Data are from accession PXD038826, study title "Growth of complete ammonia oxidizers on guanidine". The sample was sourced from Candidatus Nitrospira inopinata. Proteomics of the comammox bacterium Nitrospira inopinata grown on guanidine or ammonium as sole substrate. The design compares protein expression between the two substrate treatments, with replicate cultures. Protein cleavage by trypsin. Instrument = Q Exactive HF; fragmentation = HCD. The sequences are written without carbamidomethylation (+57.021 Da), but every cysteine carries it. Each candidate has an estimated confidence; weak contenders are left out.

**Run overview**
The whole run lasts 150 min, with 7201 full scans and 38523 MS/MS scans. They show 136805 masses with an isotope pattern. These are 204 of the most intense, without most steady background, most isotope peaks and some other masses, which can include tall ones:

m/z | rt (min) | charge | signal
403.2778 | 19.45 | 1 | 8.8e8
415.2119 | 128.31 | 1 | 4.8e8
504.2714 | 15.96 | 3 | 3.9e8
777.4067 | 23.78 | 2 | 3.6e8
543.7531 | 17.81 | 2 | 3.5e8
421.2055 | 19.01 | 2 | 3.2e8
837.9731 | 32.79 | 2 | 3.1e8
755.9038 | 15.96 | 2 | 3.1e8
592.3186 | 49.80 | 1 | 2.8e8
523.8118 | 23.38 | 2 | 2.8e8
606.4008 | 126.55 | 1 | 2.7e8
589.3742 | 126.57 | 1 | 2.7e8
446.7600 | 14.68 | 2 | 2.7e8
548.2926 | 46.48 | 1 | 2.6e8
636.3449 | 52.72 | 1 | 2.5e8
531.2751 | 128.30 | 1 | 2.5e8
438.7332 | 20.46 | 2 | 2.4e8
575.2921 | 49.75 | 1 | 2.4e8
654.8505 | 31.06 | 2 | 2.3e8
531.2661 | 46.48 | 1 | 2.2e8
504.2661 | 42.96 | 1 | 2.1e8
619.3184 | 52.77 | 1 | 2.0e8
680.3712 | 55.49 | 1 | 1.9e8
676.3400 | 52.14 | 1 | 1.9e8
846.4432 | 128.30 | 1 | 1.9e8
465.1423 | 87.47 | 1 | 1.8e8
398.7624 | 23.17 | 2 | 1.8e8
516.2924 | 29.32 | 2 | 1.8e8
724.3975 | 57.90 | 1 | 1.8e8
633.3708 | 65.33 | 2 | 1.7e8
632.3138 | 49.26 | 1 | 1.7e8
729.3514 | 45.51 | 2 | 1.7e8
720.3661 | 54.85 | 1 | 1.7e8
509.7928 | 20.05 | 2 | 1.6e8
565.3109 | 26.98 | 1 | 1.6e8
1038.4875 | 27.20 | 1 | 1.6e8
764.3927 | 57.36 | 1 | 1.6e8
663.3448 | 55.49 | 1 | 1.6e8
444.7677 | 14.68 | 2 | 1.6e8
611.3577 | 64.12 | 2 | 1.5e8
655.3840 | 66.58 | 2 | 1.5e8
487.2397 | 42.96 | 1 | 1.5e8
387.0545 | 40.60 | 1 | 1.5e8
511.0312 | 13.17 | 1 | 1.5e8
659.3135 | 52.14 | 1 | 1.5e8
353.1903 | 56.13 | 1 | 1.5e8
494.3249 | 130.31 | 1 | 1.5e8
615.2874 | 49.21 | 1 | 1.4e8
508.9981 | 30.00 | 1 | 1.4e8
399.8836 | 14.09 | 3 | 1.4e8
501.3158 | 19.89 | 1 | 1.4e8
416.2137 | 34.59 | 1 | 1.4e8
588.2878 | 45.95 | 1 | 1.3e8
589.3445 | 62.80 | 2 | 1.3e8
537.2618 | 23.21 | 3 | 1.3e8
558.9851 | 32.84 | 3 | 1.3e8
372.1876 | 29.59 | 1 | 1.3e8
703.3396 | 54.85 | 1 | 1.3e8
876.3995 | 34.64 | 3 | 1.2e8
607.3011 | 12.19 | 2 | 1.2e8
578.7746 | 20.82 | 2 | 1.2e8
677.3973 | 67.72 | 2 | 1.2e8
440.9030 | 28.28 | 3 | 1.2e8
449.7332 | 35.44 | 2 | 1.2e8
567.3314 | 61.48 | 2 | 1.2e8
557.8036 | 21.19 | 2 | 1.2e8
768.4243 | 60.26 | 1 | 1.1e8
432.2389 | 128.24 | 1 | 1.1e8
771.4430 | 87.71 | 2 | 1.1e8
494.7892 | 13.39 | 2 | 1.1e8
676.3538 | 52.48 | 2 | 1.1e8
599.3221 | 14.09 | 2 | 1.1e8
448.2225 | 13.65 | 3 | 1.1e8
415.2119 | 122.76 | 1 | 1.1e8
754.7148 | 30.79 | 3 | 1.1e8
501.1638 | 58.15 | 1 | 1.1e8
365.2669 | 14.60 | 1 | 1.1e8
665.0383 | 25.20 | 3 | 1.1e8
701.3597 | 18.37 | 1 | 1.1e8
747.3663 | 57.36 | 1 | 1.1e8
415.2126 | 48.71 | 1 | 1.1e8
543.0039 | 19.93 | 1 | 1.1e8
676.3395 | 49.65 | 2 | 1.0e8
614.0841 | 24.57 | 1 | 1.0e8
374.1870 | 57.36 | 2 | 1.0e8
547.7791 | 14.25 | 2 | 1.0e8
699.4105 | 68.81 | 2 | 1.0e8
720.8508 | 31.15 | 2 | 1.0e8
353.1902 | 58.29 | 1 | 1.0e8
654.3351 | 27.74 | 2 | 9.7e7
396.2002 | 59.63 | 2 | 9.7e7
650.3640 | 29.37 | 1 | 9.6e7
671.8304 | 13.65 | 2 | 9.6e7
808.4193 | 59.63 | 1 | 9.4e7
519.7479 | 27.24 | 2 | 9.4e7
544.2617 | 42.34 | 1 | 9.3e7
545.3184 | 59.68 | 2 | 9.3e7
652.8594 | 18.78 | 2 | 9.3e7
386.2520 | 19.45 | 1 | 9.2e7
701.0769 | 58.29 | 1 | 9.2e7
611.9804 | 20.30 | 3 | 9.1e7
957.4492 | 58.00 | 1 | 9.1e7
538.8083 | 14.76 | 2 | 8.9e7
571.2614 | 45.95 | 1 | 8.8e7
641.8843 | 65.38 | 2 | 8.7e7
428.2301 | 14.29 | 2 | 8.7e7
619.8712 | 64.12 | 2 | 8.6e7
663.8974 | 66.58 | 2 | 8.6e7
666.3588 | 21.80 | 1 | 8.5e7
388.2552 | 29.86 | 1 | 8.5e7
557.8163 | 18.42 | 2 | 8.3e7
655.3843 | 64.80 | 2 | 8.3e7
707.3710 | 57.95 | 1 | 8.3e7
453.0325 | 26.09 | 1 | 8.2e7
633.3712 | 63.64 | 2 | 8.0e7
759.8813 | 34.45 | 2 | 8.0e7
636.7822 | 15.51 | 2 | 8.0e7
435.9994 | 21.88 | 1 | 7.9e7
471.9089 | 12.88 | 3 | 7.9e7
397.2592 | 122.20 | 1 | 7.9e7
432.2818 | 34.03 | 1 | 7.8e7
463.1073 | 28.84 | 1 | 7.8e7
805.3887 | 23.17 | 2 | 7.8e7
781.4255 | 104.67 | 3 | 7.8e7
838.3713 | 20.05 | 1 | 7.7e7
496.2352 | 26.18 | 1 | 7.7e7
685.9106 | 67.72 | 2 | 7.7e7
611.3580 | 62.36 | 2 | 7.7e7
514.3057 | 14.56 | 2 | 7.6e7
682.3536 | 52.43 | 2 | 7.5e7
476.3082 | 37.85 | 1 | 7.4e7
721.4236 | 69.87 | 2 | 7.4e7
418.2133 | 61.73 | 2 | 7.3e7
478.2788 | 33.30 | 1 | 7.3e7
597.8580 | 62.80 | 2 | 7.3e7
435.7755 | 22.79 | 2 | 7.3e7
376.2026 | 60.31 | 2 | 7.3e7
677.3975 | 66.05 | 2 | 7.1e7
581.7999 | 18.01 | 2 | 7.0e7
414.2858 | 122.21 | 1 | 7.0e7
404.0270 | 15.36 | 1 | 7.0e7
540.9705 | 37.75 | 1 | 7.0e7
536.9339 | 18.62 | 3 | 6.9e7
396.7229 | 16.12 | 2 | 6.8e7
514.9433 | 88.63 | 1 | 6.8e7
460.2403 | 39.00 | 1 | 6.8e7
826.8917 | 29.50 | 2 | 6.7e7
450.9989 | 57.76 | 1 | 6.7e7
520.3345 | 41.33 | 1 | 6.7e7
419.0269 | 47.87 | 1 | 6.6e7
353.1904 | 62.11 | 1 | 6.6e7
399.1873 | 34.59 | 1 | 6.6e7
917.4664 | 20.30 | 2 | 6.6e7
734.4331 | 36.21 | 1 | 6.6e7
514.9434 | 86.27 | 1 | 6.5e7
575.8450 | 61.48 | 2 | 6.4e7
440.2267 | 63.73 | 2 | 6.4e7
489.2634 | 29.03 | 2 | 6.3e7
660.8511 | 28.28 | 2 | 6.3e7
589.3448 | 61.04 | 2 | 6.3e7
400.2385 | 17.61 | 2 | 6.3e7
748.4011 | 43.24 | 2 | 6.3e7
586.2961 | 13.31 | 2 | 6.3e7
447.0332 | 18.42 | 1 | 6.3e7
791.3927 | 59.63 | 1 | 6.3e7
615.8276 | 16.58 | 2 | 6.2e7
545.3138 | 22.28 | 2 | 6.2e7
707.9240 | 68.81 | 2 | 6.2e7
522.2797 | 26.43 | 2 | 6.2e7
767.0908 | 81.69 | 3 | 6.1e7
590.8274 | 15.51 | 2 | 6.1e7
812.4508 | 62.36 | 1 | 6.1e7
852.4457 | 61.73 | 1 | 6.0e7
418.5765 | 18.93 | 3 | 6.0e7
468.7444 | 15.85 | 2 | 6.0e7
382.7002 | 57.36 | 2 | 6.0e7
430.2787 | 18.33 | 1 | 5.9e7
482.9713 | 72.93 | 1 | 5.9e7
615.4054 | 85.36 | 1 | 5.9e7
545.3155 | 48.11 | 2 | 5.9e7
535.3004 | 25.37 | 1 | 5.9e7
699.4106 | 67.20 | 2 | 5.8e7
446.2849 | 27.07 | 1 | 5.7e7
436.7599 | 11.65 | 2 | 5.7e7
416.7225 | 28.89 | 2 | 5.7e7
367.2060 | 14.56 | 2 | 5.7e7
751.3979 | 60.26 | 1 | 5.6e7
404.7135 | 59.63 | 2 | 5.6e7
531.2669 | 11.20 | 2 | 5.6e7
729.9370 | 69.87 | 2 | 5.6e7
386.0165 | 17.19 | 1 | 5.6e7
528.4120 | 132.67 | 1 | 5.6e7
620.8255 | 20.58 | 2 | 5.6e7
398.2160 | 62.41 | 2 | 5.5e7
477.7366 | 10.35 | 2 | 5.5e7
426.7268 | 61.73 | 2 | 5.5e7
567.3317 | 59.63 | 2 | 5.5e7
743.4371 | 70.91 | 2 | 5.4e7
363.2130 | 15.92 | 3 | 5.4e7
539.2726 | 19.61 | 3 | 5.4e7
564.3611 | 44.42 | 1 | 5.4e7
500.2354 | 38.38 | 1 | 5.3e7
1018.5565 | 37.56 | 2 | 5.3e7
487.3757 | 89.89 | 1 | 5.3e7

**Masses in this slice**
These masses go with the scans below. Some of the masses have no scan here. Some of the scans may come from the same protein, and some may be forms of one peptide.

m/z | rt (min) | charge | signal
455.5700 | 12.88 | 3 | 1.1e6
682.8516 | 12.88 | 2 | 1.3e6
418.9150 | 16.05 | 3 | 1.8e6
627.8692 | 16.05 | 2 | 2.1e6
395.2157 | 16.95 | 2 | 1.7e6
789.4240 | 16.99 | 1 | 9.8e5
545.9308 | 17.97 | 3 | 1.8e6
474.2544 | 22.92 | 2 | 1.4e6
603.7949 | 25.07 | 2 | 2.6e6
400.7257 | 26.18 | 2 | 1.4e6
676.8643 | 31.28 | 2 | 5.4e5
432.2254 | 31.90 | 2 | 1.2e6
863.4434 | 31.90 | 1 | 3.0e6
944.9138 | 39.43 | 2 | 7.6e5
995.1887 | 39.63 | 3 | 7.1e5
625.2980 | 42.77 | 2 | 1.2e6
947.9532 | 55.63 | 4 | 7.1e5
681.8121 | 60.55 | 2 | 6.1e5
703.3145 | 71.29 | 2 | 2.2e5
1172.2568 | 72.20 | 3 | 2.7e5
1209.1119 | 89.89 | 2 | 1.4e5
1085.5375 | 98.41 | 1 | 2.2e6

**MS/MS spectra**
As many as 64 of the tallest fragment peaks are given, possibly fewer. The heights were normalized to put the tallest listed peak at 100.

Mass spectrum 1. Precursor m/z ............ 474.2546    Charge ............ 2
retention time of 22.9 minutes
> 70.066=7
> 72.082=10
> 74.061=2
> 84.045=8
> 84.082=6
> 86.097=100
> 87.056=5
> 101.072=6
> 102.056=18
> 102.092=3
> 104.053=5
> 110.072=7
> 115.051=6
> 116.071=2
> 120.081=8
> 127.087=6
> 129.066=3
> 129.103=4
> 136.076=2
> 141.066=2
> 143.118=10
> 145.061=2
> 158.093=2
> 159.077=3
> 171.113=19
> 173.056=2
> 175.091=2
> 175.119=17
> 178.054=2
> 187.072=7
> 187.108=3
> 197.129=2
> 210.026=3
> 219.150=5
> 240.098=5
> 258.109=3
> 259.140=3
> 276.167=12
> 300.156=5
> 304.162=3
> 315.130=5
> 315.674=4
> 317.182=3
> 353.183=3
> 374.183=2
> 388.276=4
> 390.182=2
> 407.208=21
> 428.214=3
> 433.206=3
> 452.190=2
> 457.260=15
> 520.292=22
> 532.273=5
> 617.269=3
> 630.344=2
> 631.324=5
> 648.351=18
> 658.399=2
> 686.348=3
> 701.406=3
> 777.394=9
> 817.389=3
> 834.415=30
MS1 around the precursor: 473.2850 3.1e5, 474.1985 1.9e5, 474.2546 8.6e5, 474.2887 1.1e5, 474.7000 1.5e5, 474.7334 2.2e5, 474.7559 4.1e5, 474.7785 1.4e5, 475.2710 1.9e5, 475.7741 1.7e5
Ranking:
1. LGEQLMTR - 99%
Protein: Uncharacterized protein (NITINOP_0252, A0A0S4KLB8, Candidatus Nitrospira)
Explained peaks:
74.06,imm. T
84.05,imm. E-H2O
86.10,imm. L/I
101.07,imm. Q
102.06,imm. E
104.05,imm. M
143.12,a2
158.09,y1-NH3
159.08,internal-GE-CO
171.11,b2
175.12,y1
187.07,internal-GE
240.10,internal-EQ-H2O
258.11,internal-EQ
259.14,y2-NH3
276.17,y2
300.16,b3
315.13,internal-GEQ
315.67,y5-H2O^2
390.18,y3-NH3
407.21,y3
428.21,b4
520.29,y4
630.34,y5-H2O
631.32,y5-NH3
648.35,y5
777.39,y6
817.39,y7-NH3
834.42,y7

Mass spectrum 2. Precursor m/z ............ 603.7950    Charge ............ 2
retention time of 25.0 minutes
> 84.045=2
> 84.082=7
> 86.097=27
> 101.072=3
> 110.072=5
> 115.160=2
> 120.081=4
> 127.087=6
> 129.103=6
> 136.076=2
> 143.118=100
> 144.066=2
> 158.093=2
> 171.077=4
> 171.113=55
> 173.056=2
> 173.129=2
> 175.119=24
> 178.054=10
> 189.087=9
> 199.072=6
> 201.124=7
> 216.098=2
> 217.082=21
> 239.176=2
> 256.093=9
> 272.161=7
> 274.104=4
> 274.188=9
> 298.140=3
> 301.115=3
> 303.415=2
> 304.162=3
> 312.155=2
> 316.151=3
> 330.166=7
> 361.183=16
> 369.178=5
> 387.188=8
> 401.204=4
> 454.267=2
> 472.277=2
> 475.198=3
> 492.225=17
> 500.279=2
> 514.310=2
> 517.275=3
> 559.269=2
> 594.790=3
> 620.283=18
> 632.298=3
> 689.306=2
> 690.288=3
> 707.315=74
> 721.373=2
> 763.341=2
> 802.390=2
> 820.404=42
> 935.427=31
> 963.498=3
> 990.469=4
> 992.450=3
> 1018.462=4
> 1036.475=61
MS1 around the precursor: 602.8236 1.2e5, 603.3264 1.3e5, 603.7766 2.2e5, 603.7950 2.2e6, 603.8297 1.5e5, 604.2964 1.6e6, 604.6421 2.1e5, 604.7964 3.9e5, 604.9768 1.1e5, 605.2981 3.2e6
Ranking:
1. AVTDLSQMGER - 99%
Protein: Ribonuclease PH (rph, A0A0S4KVY6, Candidatus Nitrospira)
Explained peaks:
84.05,imm. E-H2O
86.10,imm. L/I
101.07,imm. Q
143.12,a2
158.09,y1-NH3
171.11,b2
173.13,internal-VT-CO
175.12,y1
189.09,internal-TD-CO
199.07,internal-TD-H2O
201.12,internal-VT
216.10,internal-SQ
217.08,internal-TD
272.16,b3
298.14,internal-VTD-H2O
304.16,y2
312.16,internal-TDL-H2O
316.15,internal-VTD
330.17,internal-TDL
361.18,y3
369.18,b4-H2O
387.19,b4
475.20,y4-NH3
492.23,y4
559.27,y10-H2O^2
594.79,p-H2O^2
620.28,y5
689.31,y6-H2O
690.29,y6-NH3
707.32,y6
802.39,y7-H2O
820.40,y7
935.43,y8
1018.46,y9-H2O
1036.48,y9

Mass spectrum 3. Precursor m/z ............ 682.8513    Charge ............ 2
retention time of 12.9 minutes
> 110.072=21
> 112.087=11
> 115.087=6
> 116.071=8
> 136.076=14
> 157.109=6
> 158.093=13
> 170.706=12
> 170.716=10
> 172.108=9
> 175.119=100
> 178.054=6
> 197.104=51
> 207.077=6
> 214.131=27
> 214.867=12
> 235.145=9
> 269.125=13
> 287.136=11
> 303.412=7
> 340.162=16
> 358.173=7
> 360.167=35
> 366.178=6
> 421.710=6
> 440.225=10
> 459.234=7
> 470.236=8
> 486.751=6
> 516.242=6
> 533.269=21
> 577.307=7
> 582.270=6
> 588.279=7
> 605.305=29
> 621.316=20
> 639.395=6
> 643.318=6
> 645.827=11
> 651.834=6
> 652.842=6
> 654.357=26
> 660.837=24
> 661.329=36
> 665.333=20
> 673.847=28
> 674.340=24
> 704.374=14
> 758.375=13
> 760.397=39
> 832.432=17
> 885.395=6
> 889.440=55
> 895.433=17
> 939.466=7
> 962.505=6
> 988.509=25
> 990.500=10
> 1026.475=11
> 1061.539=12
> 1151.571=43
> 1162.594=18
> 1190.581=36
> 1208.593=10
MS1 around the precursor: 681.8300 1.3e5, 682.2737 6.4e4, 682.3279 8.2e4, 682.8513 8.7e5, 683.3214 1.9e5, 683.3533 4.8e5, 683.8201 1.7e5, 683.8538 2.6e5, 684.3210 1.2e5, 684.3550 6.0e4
Ranking:
1. GRYVEVQGTAER - 99%
Protein: Ribonuclease PH (rph, A0A0S4KVY6, Candidatus Nitrospira)
Explained peaks:
112.09,imm. R-NH3
136.08,imm. Y
157.11,y1-H2O
158.09,y1-NH3
175.12,y1
197.10,b2-NH3
214.13,b2
287.14,y2-NH3
358.17,y3-NH3
360.17,b3-NH3
459.23,b4-NH3
486.75,b9-H2O^2
516.24,y5-NH3
533.27,y5
577.31,a5
588.28,b5-NH3
605.31,b5
643.32,y6-H2O
645.83,y11-NH3^2
661.33,y6
673.85,p-H2O^2
674.34,p-NH3^2
704.37,b6
760.40,y7
832.43,b7
962.51,a9
988.51,y9
990.50,b9
1061.54,b10
1151.57,y10
1162.59,a11
1190.58,b11
Probably co-isolated: TTHMHHPYWR/2 at m/z 683.32, with b3 340.16, y4 621.32, y5 758.38, y6 895.43, y7 1026.48

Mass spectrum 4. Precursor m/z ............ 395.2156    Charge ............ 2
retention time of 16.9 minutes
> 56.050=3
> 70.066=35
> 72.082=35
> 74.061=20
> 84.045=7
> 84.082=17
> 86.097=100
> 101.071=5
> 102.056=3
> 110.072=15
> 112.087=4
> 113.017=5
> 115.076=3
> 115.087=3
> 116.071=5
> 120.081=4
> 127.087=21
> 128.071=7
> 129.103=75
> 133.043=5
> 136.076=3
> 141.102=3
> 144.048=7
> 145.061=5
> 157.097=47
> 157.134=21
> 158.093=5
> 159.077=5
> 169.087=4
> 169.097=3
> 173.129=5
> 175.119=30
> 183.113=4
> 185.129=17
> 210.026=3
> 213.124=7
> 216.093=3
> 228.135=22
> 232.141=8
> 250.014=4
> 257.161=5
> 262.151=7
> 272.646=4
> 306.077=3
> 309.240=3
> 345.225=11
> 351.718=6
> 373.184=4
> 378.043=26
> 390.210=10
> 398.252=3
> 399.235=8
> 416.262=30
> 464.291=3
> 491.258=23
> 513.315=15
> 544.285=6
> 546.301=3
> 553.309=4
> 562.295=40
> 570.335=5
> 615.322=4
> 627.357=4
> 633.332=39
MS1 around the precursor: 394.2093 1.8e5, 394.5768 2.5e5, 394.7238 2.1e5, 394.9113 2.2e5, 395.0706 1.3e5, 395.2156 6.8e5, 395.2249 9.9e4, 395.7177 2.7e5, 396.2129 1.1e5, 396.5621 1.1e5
Ranking:
1. [+43.0058]-LAATQSR - 85%
Protein: DHHA1 domain-containing protein (NITINOP_0484, A0A0S4KSX4, Candidatus Nitrospira)
Explained peaks:
74.06,imm. T
84.05,imm. Q-NH3
86.10,imm. L/I
101.07,imm. Q
112.09,imm. R-NH3
129.10,a1
157.10,b1
158.09,y1-NH3
175.12,y1
228.14,b2
262.15,y2
272.65,y5-H2O^2
373.18,y3-NH3
390.21,y3
491.26,y4
544.29,y5-H2O
562.30,y5
633.33,y6

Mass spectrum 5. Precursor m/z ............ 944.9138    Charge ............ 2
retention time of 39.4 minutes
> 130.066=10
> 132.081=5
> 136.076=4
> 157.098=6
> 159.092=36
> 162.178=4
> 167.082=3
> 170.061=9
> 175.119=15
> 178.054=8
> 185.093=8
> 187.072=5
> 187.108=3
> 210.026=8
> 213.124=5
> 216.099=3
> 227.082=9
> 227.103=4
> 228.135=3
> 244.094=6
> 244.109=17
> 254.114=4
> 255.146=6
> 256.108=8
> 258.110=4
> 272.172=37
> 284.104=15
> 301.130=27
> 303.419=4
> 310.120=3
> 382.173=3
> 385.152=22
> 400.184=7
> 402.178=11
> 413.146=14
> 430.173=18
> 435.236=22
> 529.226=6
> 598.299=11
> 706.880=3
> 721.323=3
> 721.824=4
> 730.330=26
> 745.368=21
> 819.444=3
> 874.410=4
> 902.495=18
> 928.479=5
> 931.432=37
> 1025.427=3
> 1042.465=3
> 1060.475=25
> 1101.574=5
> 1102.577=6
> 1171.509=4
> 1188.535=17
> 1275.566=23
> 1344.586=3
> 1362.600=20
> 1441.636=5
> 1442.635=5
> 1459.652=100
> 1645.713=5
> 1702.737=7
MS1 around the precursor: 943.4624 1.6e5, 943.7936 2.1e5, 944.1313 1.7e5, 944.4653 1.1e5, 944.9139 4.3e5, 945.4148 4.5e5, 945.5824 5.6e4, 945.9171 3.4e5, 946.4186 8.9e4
Ranking:
1. WGGEPSSQEGEFYYPR - 99%
Protein: Putative NHL repeat protein (NITINOP_1826, A0A0S4KQS6, Candidatus Nitrospira)
Explained peaks:
136.08,imm. Y
157.10,internal-PS-CO
159.09,imm. W
167.08,internal-PS-H2O
175.12,y1
185.09,internal-PS
187.07,internal-GE
216.10,internal-SQ
227.10,internal-EP
244.09,internal-GGE
244.11,b2
255.15,y2-NH3
258.11,internal-QE
272.17,y2
301.13,b3
400.18,internal-PSSQ
402.18,a4
430.17,b4
435.24,y3
529.23,internal-PSSQE
598.30,y4
721.32,y12-H2O^2
721.82,y12-H2O^2 iso1
730.33,y12^2
745.37,y5
874.41,y6
931.43,y7
1042.47,y8-H2O
1060.48,y8
1171.51,y9-NH3
1188.54,y9
1275.57,y10
1344.59,y11-H2O
1362.60,y11
1441.64,y12-H2O
1442.64,y12-NH3
1459.65,y12
1645.71,y14
1702.74,y15

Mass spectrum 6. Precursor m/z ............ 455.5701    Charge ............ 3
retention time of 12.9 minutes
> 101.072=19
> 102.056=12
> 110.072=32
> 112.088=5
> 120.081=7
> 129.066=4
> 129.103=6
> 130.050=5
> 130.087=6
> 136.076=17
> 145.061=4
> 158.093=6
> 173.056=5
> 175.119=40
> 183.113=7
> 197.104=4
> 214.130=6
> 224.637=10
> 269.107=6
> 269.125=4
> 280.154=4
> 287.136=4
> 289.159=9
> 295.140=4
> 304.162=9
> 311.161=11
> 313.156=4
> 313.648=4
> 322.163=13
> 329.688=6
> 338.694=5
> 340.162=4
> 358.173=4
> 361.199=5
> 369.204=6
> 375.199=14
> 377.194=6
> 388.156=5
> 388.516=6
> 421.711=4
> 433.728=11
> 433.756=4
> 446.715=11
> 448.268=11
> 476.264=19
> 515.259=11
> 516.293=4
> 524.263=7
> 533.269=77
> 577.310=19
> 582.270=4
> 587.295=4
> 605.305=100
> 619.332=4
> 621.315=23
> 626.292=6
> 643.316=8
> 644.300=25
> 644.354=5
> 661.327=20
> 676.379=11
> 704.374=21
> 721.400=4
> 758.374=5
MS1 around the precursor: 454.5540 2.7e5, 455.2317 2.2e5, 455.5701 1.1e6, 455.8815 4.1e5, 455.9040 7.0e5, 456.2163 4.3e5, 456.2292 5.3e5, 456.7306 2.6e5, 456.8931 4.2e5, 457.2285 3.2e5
The same neutral mass as scan 3, at another charge and at about the same time. Shared peaks include scan 3's b2, b5, b6, y1, y5 and y6.
Ranking:
1. GRYVEVQGTAER - 99%
Protein: Ribonuclease PH (rph, A0A0S4KVY6, Candidatus Nitrospira)
Explained peaks:
101.07,imm. Q
102.06,imm. E
112.09,imm. R-NH3
136.08,imm. Y
158.09,y1-NH3
175.12,y1
197.10,b2-NH3
214.13,b2
287.14,y2-NH3
304.16,y2
322.16,y6-H2O^2
358.17,y3-NH3
375.20,y3
377.19,b3
448.27,a4
476.26,b4
515.26,y5-H2O
533.27,y5
577.31,a5
587.30,b5-H2O
605.31,b5
643.32,y6-H2O
644.30,y6-NH3
661.33,y6
676.38,a6
704.37,b6
Probably co-isolated: TTHMHHPYWR/3 at m/z 455.88, with b3 340.16, y2 361.20, y3 524.26, y4 621.32, y5 758.37

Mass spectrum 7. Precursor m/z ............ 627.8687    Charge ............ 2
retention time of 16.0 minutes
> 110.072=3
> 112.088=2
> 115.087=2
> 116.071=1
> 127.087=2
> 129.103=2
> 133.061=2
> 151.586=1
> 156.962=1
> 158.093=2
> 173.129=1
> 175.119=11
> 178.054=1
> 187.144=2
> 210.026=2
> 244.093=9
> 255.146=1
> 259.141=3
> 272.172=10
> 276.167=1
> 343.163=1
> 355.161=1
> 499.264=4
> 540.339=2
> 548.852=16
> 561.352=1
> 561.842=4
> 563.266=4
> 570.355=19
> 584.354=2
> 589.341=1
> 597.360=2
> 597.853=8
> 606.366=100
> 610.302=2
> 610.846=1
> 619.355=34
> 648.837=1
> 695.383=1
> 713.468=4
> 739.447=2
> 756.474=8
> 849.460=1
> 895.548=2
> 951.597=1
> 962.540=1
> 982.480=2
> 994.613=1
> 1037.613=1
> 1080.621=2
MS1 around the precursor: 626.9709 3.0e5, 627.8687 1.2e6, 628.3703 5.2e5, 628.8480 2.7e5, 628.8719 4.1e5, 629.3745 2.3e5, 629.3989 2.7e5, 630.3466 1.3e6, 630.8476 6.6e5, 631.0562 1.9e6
Ranking:
1. DQVRPVK[+43.0058]ITR - 90%
Protein: Ribonuclease PH (rph, A0A0S4KVY6, Candidatus Nitrospira)
Explained peaks:
112.09,imm. R-NH3
158.09,y1-NH3
175.12,y1
244.09,b2
259.14,y2-NH3
276.17,y2
343.16,b3
499.26,b4
561.35,y9-H2O^2
561.84,y9-NH3^2
570.36,y9^2
619.36,p-NH3^2
695.38,b6
739.45,y6-NH3
756.47,y6
849.46,b7-NH3
895.55,y7-NH3
962.54,b8-NH3
994.61,y8-NH3
1080.62,b9

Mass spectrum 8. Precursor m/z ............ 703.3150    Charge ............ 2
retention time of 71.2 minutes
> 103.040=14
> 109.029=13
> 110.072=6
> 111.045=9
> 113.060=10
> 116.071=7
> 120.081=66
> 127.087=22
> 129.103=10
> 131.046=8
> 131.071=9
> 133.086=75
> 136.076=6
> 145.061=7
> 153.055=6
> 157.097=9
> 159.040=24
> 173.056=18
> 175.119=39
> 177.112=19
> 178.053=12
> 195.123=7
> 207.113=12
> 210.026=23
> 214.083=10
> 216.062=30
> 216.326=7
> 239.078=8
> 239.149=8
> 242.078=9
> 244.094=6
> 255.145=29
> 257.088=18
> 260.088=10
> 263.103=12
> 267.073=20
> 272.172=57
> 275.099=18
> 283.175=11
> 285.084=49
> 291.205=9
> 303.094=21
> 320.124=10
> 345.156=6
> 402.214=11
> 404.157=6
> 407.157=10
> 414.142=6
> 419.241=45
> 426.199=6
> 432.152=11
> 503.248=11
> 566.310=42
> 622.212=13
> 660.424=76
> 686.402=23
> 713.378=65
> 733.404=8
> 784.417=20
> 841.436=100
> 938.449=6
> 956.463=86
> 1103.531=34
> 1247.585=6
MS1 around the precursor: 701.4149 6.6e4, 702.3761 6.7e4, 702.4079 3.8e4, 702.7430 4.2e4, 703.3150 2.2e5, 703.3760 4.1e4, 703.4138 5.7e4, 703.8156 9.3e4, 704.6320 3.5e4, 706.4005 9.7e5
Ranking:
1. [+43.0058]-DGSFDGAFFFPR - 90%
Protein: Putative NHL repeat protein (NITINOP_1826, A0A0S4KQS6, Candidatus Nitrospira)
Explained peaks:
120.08,imm. F
131.05,a1
145.06,internal-GS
159.04,b1
173.06,internal-DG
175.12,y1
216.06,b2
244.09,internal-DGA
255.15,y2-NH3
263.10,internal-FD
272.17,y2
275.10,a3
285.08,b3-H2O
303.09,b3
320.12,internal-FDG
402.21,y3-NH3
407.16,internal-GSFD
419.24,y3
432.15,b4-H2O
566.31,y4
622.21,b6
713.38,y5
784.42,y6
841.44,y7
938.45,y8-H2O
956.46,y8
1103.53,y9
1247.59,y11

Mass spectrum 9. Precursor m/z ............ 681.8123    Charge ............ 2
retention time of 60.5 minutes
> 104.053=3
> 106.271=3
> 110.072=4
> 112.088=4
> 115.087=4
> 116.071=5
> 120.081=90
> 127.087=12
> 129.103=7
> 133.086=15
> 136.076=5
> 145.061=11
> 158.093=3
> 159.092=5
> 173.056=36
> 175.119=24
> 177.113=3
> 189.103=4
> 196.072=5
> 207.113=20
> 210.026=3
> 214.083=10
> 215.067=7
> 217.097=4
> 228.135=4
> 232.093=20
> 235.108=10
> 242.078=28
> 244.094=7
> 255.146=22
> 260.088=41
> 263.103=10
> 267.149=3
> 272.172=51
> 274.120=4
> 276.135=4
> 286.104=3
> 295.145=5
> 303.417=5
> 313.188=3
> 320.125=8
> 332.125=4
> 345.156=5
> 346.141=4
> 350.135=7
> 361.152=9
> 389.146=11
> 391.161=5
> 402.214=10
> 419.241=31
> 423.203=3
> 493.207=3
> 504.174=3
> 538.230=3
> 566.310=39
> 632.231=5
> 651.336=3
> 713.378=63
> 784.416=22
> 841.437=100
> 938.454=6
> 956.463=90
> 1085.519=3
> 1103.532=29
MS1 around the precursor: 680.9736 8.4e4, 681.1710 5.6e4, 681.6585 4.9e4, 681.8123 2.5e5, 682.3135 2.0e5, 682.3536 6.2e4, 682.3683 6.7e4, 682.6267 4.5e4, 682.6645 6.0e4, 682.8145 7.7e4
Compared with scan 8, this peptide measures about 43.01 Da lighter. Recurring here: that scan's y2, y3, y4, y5, y6, y7, y8 and y9. Moved by the same mass: scan 8's b2 to 173.06, b3 to 260.09.
Ranking:
1. DGSFDGAFFFPR - 99%
Protein: Putative NHL repeat protein (NITINOP_1826, A0A0S4KQS6, Candidatus Nitrospira)
Explained peaks:
112.09,imm. R-NH3
120.08,imm. F
145.06,a2
158.09,y1-NH3
173.06,b2
175.12,y1
207.11,internal-SF-CO
217.10,internal-SF-H2O
232.09,a3
235.11,internal-SF
242.08,b3-H2O
244.09,internal-DGA
255.15,y2-NH3
260.09,b3
263.10,internal-FD
267.15,internal-FF-CO
272.17,y2
276.14,internal-GAF
295.15,internal-FF
320.13,internal-FDG
332.13,internal-SFD-H2O
350.14,internal-SFD
389.15,b4-H2O
391.16,internal-FDGA
402.21,y3-NH3
419.24,y3
423.20,internal-GAFF
504.17,b5-H2O
566.31,y4
632.23,b7-H2O
713.38,y5
784.42,y6
841.44,y7
938.45,y8-H2O
956.46,y8
1085.52,y9-H2O
1103.53,y9

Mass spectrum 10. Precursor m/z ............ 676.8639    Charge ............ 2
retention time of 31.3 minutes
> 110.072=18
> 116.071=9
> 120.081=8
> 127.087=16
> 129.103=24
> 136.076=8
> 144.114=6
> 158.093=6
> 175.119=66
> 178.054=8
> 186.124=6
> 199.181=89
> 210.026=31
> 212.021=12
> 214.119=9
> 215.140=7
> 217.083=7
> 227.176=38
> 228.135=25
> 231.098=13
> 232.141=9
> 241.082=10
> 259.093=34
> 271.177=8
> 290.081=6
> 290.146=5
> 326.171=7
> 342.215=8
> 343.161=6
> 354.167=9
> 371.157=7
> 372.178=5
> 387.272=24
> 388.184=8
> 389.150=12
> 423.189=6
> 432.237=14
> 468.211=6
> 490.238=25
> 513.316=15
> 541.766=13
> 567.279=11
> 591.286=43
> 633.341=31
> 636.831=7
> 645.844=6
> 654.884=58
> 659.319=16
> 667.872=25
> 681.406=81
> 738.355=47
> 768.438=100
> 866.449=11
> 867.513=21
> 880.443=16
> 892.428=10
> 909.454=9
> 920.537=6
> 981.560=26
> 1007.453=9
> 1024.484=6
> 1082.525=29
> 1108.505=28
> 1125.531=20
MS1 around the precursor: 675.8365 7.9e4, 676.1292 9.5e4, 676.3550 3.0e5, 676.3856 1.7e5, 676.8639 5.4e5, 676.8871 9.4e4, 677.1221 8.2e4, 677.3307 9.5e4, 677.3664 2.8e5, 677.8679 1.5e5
Ranking:
1. EEINVSPAPLAGR - 99%
Protein: Glucose/Sorbosone dehydrogenase domain-containing protein (NITINOP_0916, A0A0S4KN68, Candidatus Nitrospira)
Explained peaks:
158.09,y1-NH3
175.12,y1
231.10,a2
232.14,y2
241.08,b2-H2O
259.09,b2
354.17,b3-H2O
372.18,b3
468.21,b4-H2O
513.32,y5
567.28,b5-H2O
681.41,y7
768.44,y8
867.51,y9

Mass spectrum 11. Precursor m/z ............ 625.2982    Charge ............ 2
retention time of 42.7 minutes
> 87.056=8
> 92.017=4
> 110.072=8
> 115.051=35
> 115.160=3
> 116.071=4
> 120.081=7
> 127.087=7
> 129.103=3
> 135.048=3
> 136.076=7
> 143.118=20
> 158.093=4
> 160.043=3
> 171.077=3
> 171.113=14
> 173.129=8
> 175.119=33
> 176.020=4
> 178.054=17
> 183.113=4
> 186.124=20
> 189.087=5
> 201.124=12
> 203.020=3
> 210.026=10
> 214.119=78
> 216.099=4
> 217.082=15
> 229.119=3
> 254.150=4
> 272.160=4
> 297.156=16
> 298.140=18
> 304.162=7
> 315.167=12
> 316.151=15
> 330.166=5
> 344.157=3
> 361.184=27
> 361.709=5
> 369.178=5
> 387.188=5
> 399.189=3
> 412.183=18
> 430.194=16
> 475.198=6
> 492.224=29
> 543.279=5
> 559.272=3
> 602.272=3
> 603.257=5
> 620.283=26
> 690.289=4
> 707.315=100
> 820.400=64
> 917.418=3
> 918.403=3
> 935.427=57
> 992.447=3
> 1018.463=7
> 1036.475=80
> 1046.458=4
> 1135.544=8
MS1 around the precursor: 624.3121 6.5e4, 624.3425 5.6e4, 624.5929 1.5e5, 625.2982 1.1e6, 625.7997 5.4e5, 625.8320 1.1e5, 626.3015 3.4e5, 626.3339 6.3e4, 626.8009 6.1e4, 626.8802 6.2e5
Against scan 2, the neutral mass is about 43.01 Da heavier. The peaks in common include that scan's y2, y3, y4, y5, y6, y7, y8 and y9. Shifted by that mass: that scan's b2 to 214.12, b3 to 315.17, b4 to 430.19.
Ranking:
1. [+43.0058]-AVTDLSQMGER - 90%
Protein: Ribonuclease PH (rph, A0A0S4KVY6, Candidatus Nitrospira)
Explained peaks:
87.06,a1
115.05,b1
158.09,y1-NH3
173.13,internal-VT-CO
175.12,y1
183.11,internal-VT-H2O
186.12,a2
189.09,internal-TD-CO
201.12,internal-VT
214.12,b2
216.10,internal-SQ
217.08,internal-TD
229.12,internal-DL
297.16,b3-H2O
298.14,internal-VTD-H2O
304.16,y2
315.17,b3
316.15,internal-VTD
330.17,internal-TDL
344.16,y3-NH3
361.18,y3
412.18,b4-H2O
430.19,b4
475.20,y4-NH3
492.22,y4
543.28,b5
559.27,y10-H2O^2
602.27,y5-H2O
603.26,y5-NH3
620.28,y5
690.29,y6-NH3
707.32,y6
820.40,y7
917.42,y8-H2O
918.40,y8-NH3
935.43,y8
1018.46,y9-H2O
1036.48,y9
1135.54,y10

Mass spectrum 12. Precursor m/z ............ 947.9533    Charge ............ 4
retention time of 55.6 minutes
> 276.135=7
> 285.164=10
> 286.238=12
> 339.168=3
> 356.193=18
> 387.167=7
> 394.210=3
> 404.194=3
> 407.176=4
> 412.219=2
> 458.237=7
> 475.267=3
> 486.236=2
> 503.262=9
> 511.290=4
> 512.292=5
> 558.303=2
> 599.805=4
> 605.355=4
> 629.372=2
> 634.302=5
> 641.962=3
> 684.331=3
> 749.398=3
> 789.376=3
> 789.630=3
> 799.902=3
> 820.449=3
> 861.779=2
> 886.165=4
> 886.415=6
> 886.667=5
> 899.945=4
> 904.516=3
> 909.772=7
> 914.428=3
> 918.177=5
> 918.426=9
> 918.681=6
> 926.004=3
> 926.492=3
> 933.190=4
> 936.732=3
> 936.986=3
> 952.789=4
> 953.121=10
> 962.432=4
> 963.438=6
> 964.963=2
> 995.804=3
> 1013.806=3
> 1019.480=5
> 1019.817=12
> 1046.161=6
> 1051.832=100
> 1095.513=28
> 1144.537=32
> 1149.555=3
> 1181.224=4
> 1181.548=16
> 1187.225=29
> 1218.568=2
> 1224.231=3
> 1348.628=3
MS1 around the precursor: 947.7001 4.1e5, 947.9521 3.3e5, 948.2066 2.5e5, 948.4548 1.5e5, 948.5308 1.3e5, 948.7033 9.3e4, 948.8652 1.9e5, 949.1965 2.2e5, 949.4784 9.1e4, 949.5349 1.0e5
Ranking:
1. VQQFMPAEEGSERLQEEAETIGEMVQRPEGREP at M+2 - 90%
Protein: Putative NHL repeat protein (NITINOP_1826, A0A0S4KQS6, Candidatus Nitrospira)
Explained peaks:
276.14,internal-QF
339.17,b3-NH3
356.19,b3
404.19,internal-QQF
407.18,internal-QFM
458.24,y4
475.27,a4
486.24,b4-NH3
503.26,b4
599.81,y10^2
634.30,b5
684.33,y6
799.90,y14^2
899.95,y16^2
909.77,y24^3
952.79,y25^3
953.12,y25^3 iso1
995.80,y26^3
1019.48,y27^3
1019.82,y27^3 iso1
1051.83,y28^3
1095.51,y29^3
1144.54,y30^3
1149.56,y20^2
1187.23,y31^3

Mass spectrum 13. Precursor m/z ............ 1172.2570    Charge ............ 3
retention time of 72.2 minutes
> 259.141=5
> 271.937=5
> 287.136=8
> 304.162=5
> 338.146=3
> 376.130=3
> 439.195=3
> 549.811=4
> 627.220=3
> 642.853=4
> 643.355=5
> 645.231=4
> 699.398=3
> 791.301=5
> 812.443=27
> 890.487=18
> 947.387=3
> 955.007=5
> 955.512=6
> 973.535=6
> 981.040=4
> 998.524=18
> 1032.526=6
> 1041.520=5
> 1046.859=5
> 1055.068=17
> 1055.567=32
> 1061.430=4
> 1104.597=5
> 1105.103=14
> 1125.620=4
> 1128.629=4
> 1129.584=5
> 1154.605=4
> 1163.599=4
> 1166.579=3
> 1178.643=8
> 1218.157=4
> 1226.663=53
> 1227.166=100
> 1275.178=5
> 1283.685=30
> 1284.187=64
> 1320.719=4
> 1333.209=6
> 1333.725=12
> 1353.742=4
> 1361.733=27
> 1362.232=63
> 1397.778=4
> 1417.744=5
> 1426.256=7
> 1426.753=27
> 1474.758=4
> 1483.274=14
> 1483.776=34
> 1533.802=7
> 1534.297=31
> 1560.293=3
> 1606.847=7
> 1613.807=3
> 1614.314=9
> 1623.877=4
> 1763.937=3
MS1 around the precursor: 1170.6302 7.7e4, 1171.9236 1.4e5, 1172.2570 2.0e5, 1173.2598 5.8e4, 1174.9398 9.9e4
Ranking:
1. TGGACTNEGVNPFVLSEGVPEIWSLGLRNPWR at M+2 - 99%
Protein: Glucose/Sorbosone dehydrogenase domain-containing protein (NITINOP_0916, A0A0S4KN68, Candidatus Nitrospira)
Explained peaks:
259.14,a4
287.14,b4
376.13,internal-CTN
549.81,y9^2
642.85,y10^2
643.36,y10^2 iso1
645.23,b7-NH3
699.40,y11^2
791.30,b8
812.44,y13^2
890.49,y15^2
947.39,b10
955.01,y16^2
955.51,y16^2 iso1
998.52,y17^2
1055.07,y18^2
1055.57,y18^2 iso1
1061.43,b11
1104.60,y19^2
1105.10,y19^2 iso1
1218.16,y21-NH3^2
1226.66,y21^2
1227.17,y21^2 iso1
1275.18,y22-NH3^2
1283.69,y22^2
1284.19,y22^2 iso1
1333.21,y23^2
1361.73,y24^2
1362.23,y24^2 iso1
1397.78,y11
1417.74,y25-NH3^2
1426.26,y25^2
1426.75,y25^2 iso1
1474.76,y26-NH3^2
1483.27,y26^2
1483.78,y26^2 iso1
1533.80,y27^2
1534.30,y27^2 iso1
1606.85,y13-NH3
1613.81,y28^2
1614.31,y28^2 iso1
1623.88,y13

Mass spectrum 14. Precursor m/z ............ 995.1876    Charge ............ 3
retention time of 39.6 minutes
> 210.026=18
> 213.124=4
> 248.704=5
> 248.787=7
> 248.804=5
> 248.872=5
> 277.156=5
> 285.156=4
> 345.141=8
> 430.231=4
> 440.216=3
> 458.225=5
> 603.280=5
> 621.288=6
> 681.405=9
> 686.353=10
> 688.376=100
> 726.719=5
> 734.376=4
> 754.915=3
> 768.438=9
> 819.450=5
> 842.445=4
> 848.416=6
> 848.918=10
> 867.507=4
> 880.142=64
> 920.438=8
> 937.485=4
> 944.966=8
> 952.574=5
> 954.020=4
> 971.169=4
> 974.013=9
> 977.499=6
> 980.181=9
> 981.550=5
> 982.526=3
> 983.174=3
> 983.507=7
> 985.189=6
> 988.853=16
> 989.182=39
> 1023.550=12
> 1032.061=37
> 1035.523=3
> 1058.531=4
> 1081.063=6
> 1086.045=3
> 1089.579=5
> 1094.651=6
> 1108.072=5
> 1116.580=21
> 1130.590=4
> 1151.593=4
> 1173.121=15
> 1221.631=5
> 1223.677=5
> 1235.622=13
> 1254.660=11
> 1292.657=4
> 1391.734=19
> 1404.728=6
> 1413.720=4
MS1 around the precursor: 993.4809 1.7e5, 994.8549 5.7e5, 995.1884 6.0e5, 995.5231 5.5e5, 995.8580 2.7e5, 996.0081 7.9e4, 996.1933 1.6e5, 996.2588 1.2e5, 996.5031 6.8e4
Ranking:
1. ATGDLYIADVGQNRREEINVSPAPLAGR at M+1 - 99%
Protein: Glucose/Sorbosone dehydrogenase domain-containing protein (NITINOP_0916, A0A0S4KN68, Candidatus Nitrospira)
Explained peaks:
277.16,internal-LY
285.16,internal-VGQ
345.14,b4
430.23,a5
440.22,b5-H2O
458.23,b5
603.28,b6-H2O
621.29,b6
681.41,y7
734.38,b7
754.92,y14^2
768.44,y8
867.51,y9
920.44,b9
944.97,b17^2
954.02,y17^2
971.17,y27^3
974.01,y18-NH3^2
981.55,y10
982.53,y18^2
988.85,p-H2O^3
989.18,p-NH3^3
1023.55,y19-NH3^2
1032.06,y19^2
1058.53,b19^2
1081.06,y20-NH3^2
1089.58,y20^2
1108.07,b20^2
1116.58,y21-NH3^2
1173.12,y22-NH3^2
1223.68,y12
1235.62,b23^2
1254.66,y23-NH3^2
1404.73,b27^2

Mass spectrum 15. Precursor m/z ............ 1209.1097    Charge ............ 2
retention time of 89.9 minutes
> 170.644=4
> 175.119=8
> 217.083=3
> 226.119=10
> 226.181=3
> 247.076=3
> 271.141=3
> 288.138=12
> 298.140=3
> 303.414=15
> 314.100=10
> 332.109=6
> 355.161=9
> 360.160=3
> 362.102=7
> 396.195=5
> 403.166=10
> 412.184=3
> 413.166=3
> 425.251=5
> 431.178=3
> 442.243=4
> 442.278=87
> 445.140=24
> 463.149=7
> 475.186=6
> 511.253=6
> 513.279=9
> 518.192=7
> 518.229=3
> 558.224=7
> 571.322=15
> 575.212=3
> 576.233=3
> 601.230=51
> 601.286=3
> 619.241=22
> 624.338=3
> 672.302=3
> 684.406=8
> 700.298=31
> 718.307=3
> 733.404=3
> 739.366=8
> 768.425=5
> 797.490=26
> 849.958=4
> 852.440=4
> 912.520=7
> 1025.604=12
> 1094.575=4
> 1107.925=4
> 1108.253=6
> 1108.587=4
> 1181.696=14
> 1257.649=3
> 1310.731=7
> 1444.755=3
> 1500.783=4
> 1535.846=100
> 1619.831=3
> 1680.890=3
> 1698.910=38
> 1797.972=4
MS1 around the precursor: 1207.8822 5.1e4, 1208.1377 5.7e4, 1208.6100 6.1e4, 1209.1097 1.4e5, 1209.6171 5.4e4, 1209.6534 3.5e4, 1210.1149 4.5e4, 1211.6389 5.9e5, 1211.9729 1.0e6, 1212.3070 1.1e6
Ranking: unidentified

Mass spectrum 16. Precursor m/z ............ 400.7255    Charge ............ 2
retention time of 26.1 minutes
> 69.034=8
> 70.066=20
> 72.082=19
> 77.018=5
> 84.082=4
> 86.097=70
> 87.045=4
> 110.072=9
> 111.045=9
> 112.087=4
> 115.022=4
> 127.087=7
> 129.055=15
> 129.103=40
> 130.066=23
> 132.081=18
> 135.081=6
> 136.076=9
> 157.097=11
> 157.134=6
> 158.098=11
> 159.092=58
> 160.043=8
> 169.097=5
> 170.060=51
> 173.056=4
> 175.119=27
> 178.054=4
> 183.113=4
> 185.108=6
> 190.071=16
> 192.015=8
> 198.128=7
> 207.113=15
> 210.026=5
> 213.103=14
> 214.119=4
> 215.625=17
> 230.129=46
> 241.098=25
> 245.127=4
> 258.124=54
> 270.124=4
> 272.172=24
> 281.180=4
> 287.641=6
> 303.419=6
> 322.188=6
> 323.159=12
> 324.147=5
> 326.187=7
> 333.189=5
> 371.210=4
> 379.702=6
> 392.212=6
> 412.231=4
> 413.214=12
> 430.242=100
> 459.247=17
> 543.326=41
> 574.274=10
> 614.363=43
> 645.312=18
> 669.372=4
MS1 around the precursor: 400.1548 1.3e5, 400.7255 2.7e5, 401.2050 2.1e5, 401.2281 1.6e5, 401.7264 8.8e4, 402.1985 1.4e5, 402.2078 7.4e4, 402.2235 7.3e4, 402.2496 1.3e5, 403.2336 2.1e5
Ranking:
1. WALPASR - 99%
Protein: DHHA1 domain-containing protein (NITINOP_0484, A0A0S4KSX4, Candidatus Nitrospira)
Explained peaks:
70.07,imm. P
86.10,imm. L/I
112.09,imm. R-NH3
159.09,imm. W
169.10,internal-PA
175.12,y1
207.11,y4-NH3^2
215.63,y4^2
230.13,a2
245.13,y2-NH3
258.12,b2
333.19,y3
371.21,b3
392.21,p-NH3^2
412.23,y4-H2O
413.21,y4-NH3
430.24,y4
543.33,y5
614.36,y6

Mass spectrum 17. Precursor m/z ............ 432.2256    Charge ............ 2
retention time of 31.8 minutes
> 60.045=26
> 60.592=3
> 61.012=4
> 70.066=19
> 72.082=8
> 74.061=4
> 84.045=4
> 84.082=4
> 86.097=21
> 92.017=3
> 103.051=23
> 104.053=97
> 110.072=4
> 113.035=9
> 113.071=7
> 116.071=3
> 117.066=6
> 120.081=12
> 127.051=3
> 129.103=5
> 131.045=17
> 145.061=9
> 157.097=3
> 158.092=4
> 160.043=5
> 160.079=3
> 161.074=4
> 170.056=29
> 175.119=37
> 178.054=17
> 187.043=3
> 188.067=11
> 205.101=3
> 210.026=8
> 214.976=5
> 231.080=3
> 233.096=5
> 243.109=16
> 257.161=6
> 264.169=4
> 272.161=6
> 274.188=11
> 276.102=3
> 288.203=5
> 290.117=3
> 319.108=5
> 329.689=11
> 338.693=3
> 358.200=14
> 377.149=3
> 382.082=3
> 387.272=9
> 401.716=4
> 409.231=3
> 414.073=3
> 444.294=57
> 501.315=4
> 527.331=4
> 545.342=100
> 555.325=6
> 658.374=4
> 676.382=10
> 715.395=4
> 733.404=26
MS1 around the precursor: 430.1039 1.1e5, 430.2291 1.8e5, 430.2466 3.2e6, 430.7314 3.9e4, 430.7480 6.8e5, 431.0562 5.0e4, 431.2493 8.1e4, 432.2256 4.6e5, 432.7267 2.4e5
Ranking:
1. [+43.0058]-SGMTGLVR - 90%
Protein: Ribonuclease PH (rph, A0A0S4KVY6, Candidatus Nitrospira)
Explained peaks:
60.05,imm. S
72.08,imm. V
74.06,imm. T
86.10,imm. L/I
103.05,a1
104.05,imm. M
131.05,b1
158.09,y1-NH3
170.06,b2-H2O
175.12,y1
188.07,b2
205.10,internal-MT-CO
233.10,internal-MT
257.16,y2-NH3
264.17,y5-H2O^2
272.16,internal-TGL
274.19,y2
290.12,internal-GMT
319.11,b3
329.69,y6-H2O^2
338.69,y6^2
358.20,y7-H2O^2
387.27,y3
444.29,y4
527.33,y5-H2O
545.34,y5
658.37,y6-H2O
676.38,y6
715.40,y7-H2O
733.40,y7

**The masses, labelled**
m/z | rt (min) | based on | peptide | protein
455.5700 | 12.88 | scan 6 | GRYVEVQGTAER | rph
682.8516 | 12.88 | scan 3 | GRYVEVQGTAER | rph
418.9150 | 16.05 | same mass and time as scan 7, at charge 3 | DQVRPVK[+43.0058]ITR | rph
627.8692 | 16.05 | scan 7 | DQVRPVK[+43.0058]ITR | rph
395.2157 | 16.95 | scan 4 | [+43.0058]-LAATQSR | DHHA1 domain-containing protein (A0A0S4KSX4)
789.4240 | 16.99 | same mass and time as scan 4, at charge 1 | [+43.0058]-LAATQSR | DHHA1 domain-containing protein (A0A0S4KSX4)
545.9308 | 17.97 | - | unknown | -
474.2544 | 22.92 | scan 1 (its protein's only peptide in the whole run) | LGEQLMTR | Uncharacterized protein (A0A0S4KLB8) (rests on one peptide)
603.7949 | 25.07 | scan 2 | AVTDLSQMGER | rph
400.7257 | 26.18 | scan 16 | WALPASR | DHHA1 domain-containing protein (A0A0S4KSX4)
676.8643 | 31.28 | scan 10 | EEINVSPAPLAGR | Glucose/Sorbosone dehydrogenase domain-containing protein (A0A0S4KN68)
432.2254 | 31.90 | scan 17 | [+43.0058]-SGMTGLVR | rph
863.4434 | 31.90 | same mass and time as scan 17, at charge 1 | [+43.0058]-SGMTGLVR | rph
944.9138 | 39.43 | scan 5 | WGGEPSSQEGEFYYPR | Putative NHL repeat protein (A0A0S4KQS6)
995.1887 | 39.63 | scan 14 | ATGDLYIADVGQNRREEINVSPAPLAGR at M+1 | Glucose/Sorbosone dehydrogenase domain-containing protein (A0A0S4KN68)
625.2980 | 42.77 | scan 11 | [+43.0058]-AVTDLSQMGER | rph
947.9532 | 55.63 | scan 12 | VQQFMPAEEGSERLQEEAETIGEMVQRPEGREP at M+2 | Putative NHL repeat protein (A0A0S4KQS6)
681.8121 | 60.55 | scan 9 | DGSFDGAFFFPR | Putative NHL repeat protein (A0A0S4KQS6)
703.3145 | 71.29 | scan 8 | [+43.0058]-DGSFDGAFFFPR | Putative NHL repeat protein (A0A0S4KQS6)
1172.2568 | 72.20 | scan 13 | TGGACTNEGVNPFVLSEGVPEIWSLGLRNPWR at M+2 | Glucose/Sorbosone dehydrogenase domain-containing protein (A0A0S4KN68)
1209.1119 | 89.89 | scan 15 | unknown | -
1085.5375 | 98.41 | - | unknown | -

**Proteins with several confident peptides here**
- Scans 2, 3, 6, 7, 11 and 17: 4 peptides of Ribonuclease PH (rph, A0A0S4KVY6, Candidatus Nitrospira). These scans cover residues 2-9, 16-25, 107-117 and 202-213 of its 247 residues.
- Scans 4 and 16: 2 peptides of DHHA1 domain-containing protein (NITINOP_0484, A0A0S4KSX4, Candidatus Nitrospira). These scans cover residues 137-143 and 282-288 of its 290 residues.
- Scans 5, 8, 9 and 12: 3 peptides of Putative NHL repeat protein (NITINOP_1826, A0A0S4KQS6, Candidatus Nitrospira). These scans cover residues 212-227, 315-326 and 962-994 of its 994 residues.
- Scans 10, 13 and 14: 3 peptides of Glucose/Sorbosone dehydrogenase domain-containing protein (NITINOP_0916, A0A0S4KN68, Candidatus Nitrospira). These scans cover residues 214-245 and 251-278 of its 398 residues.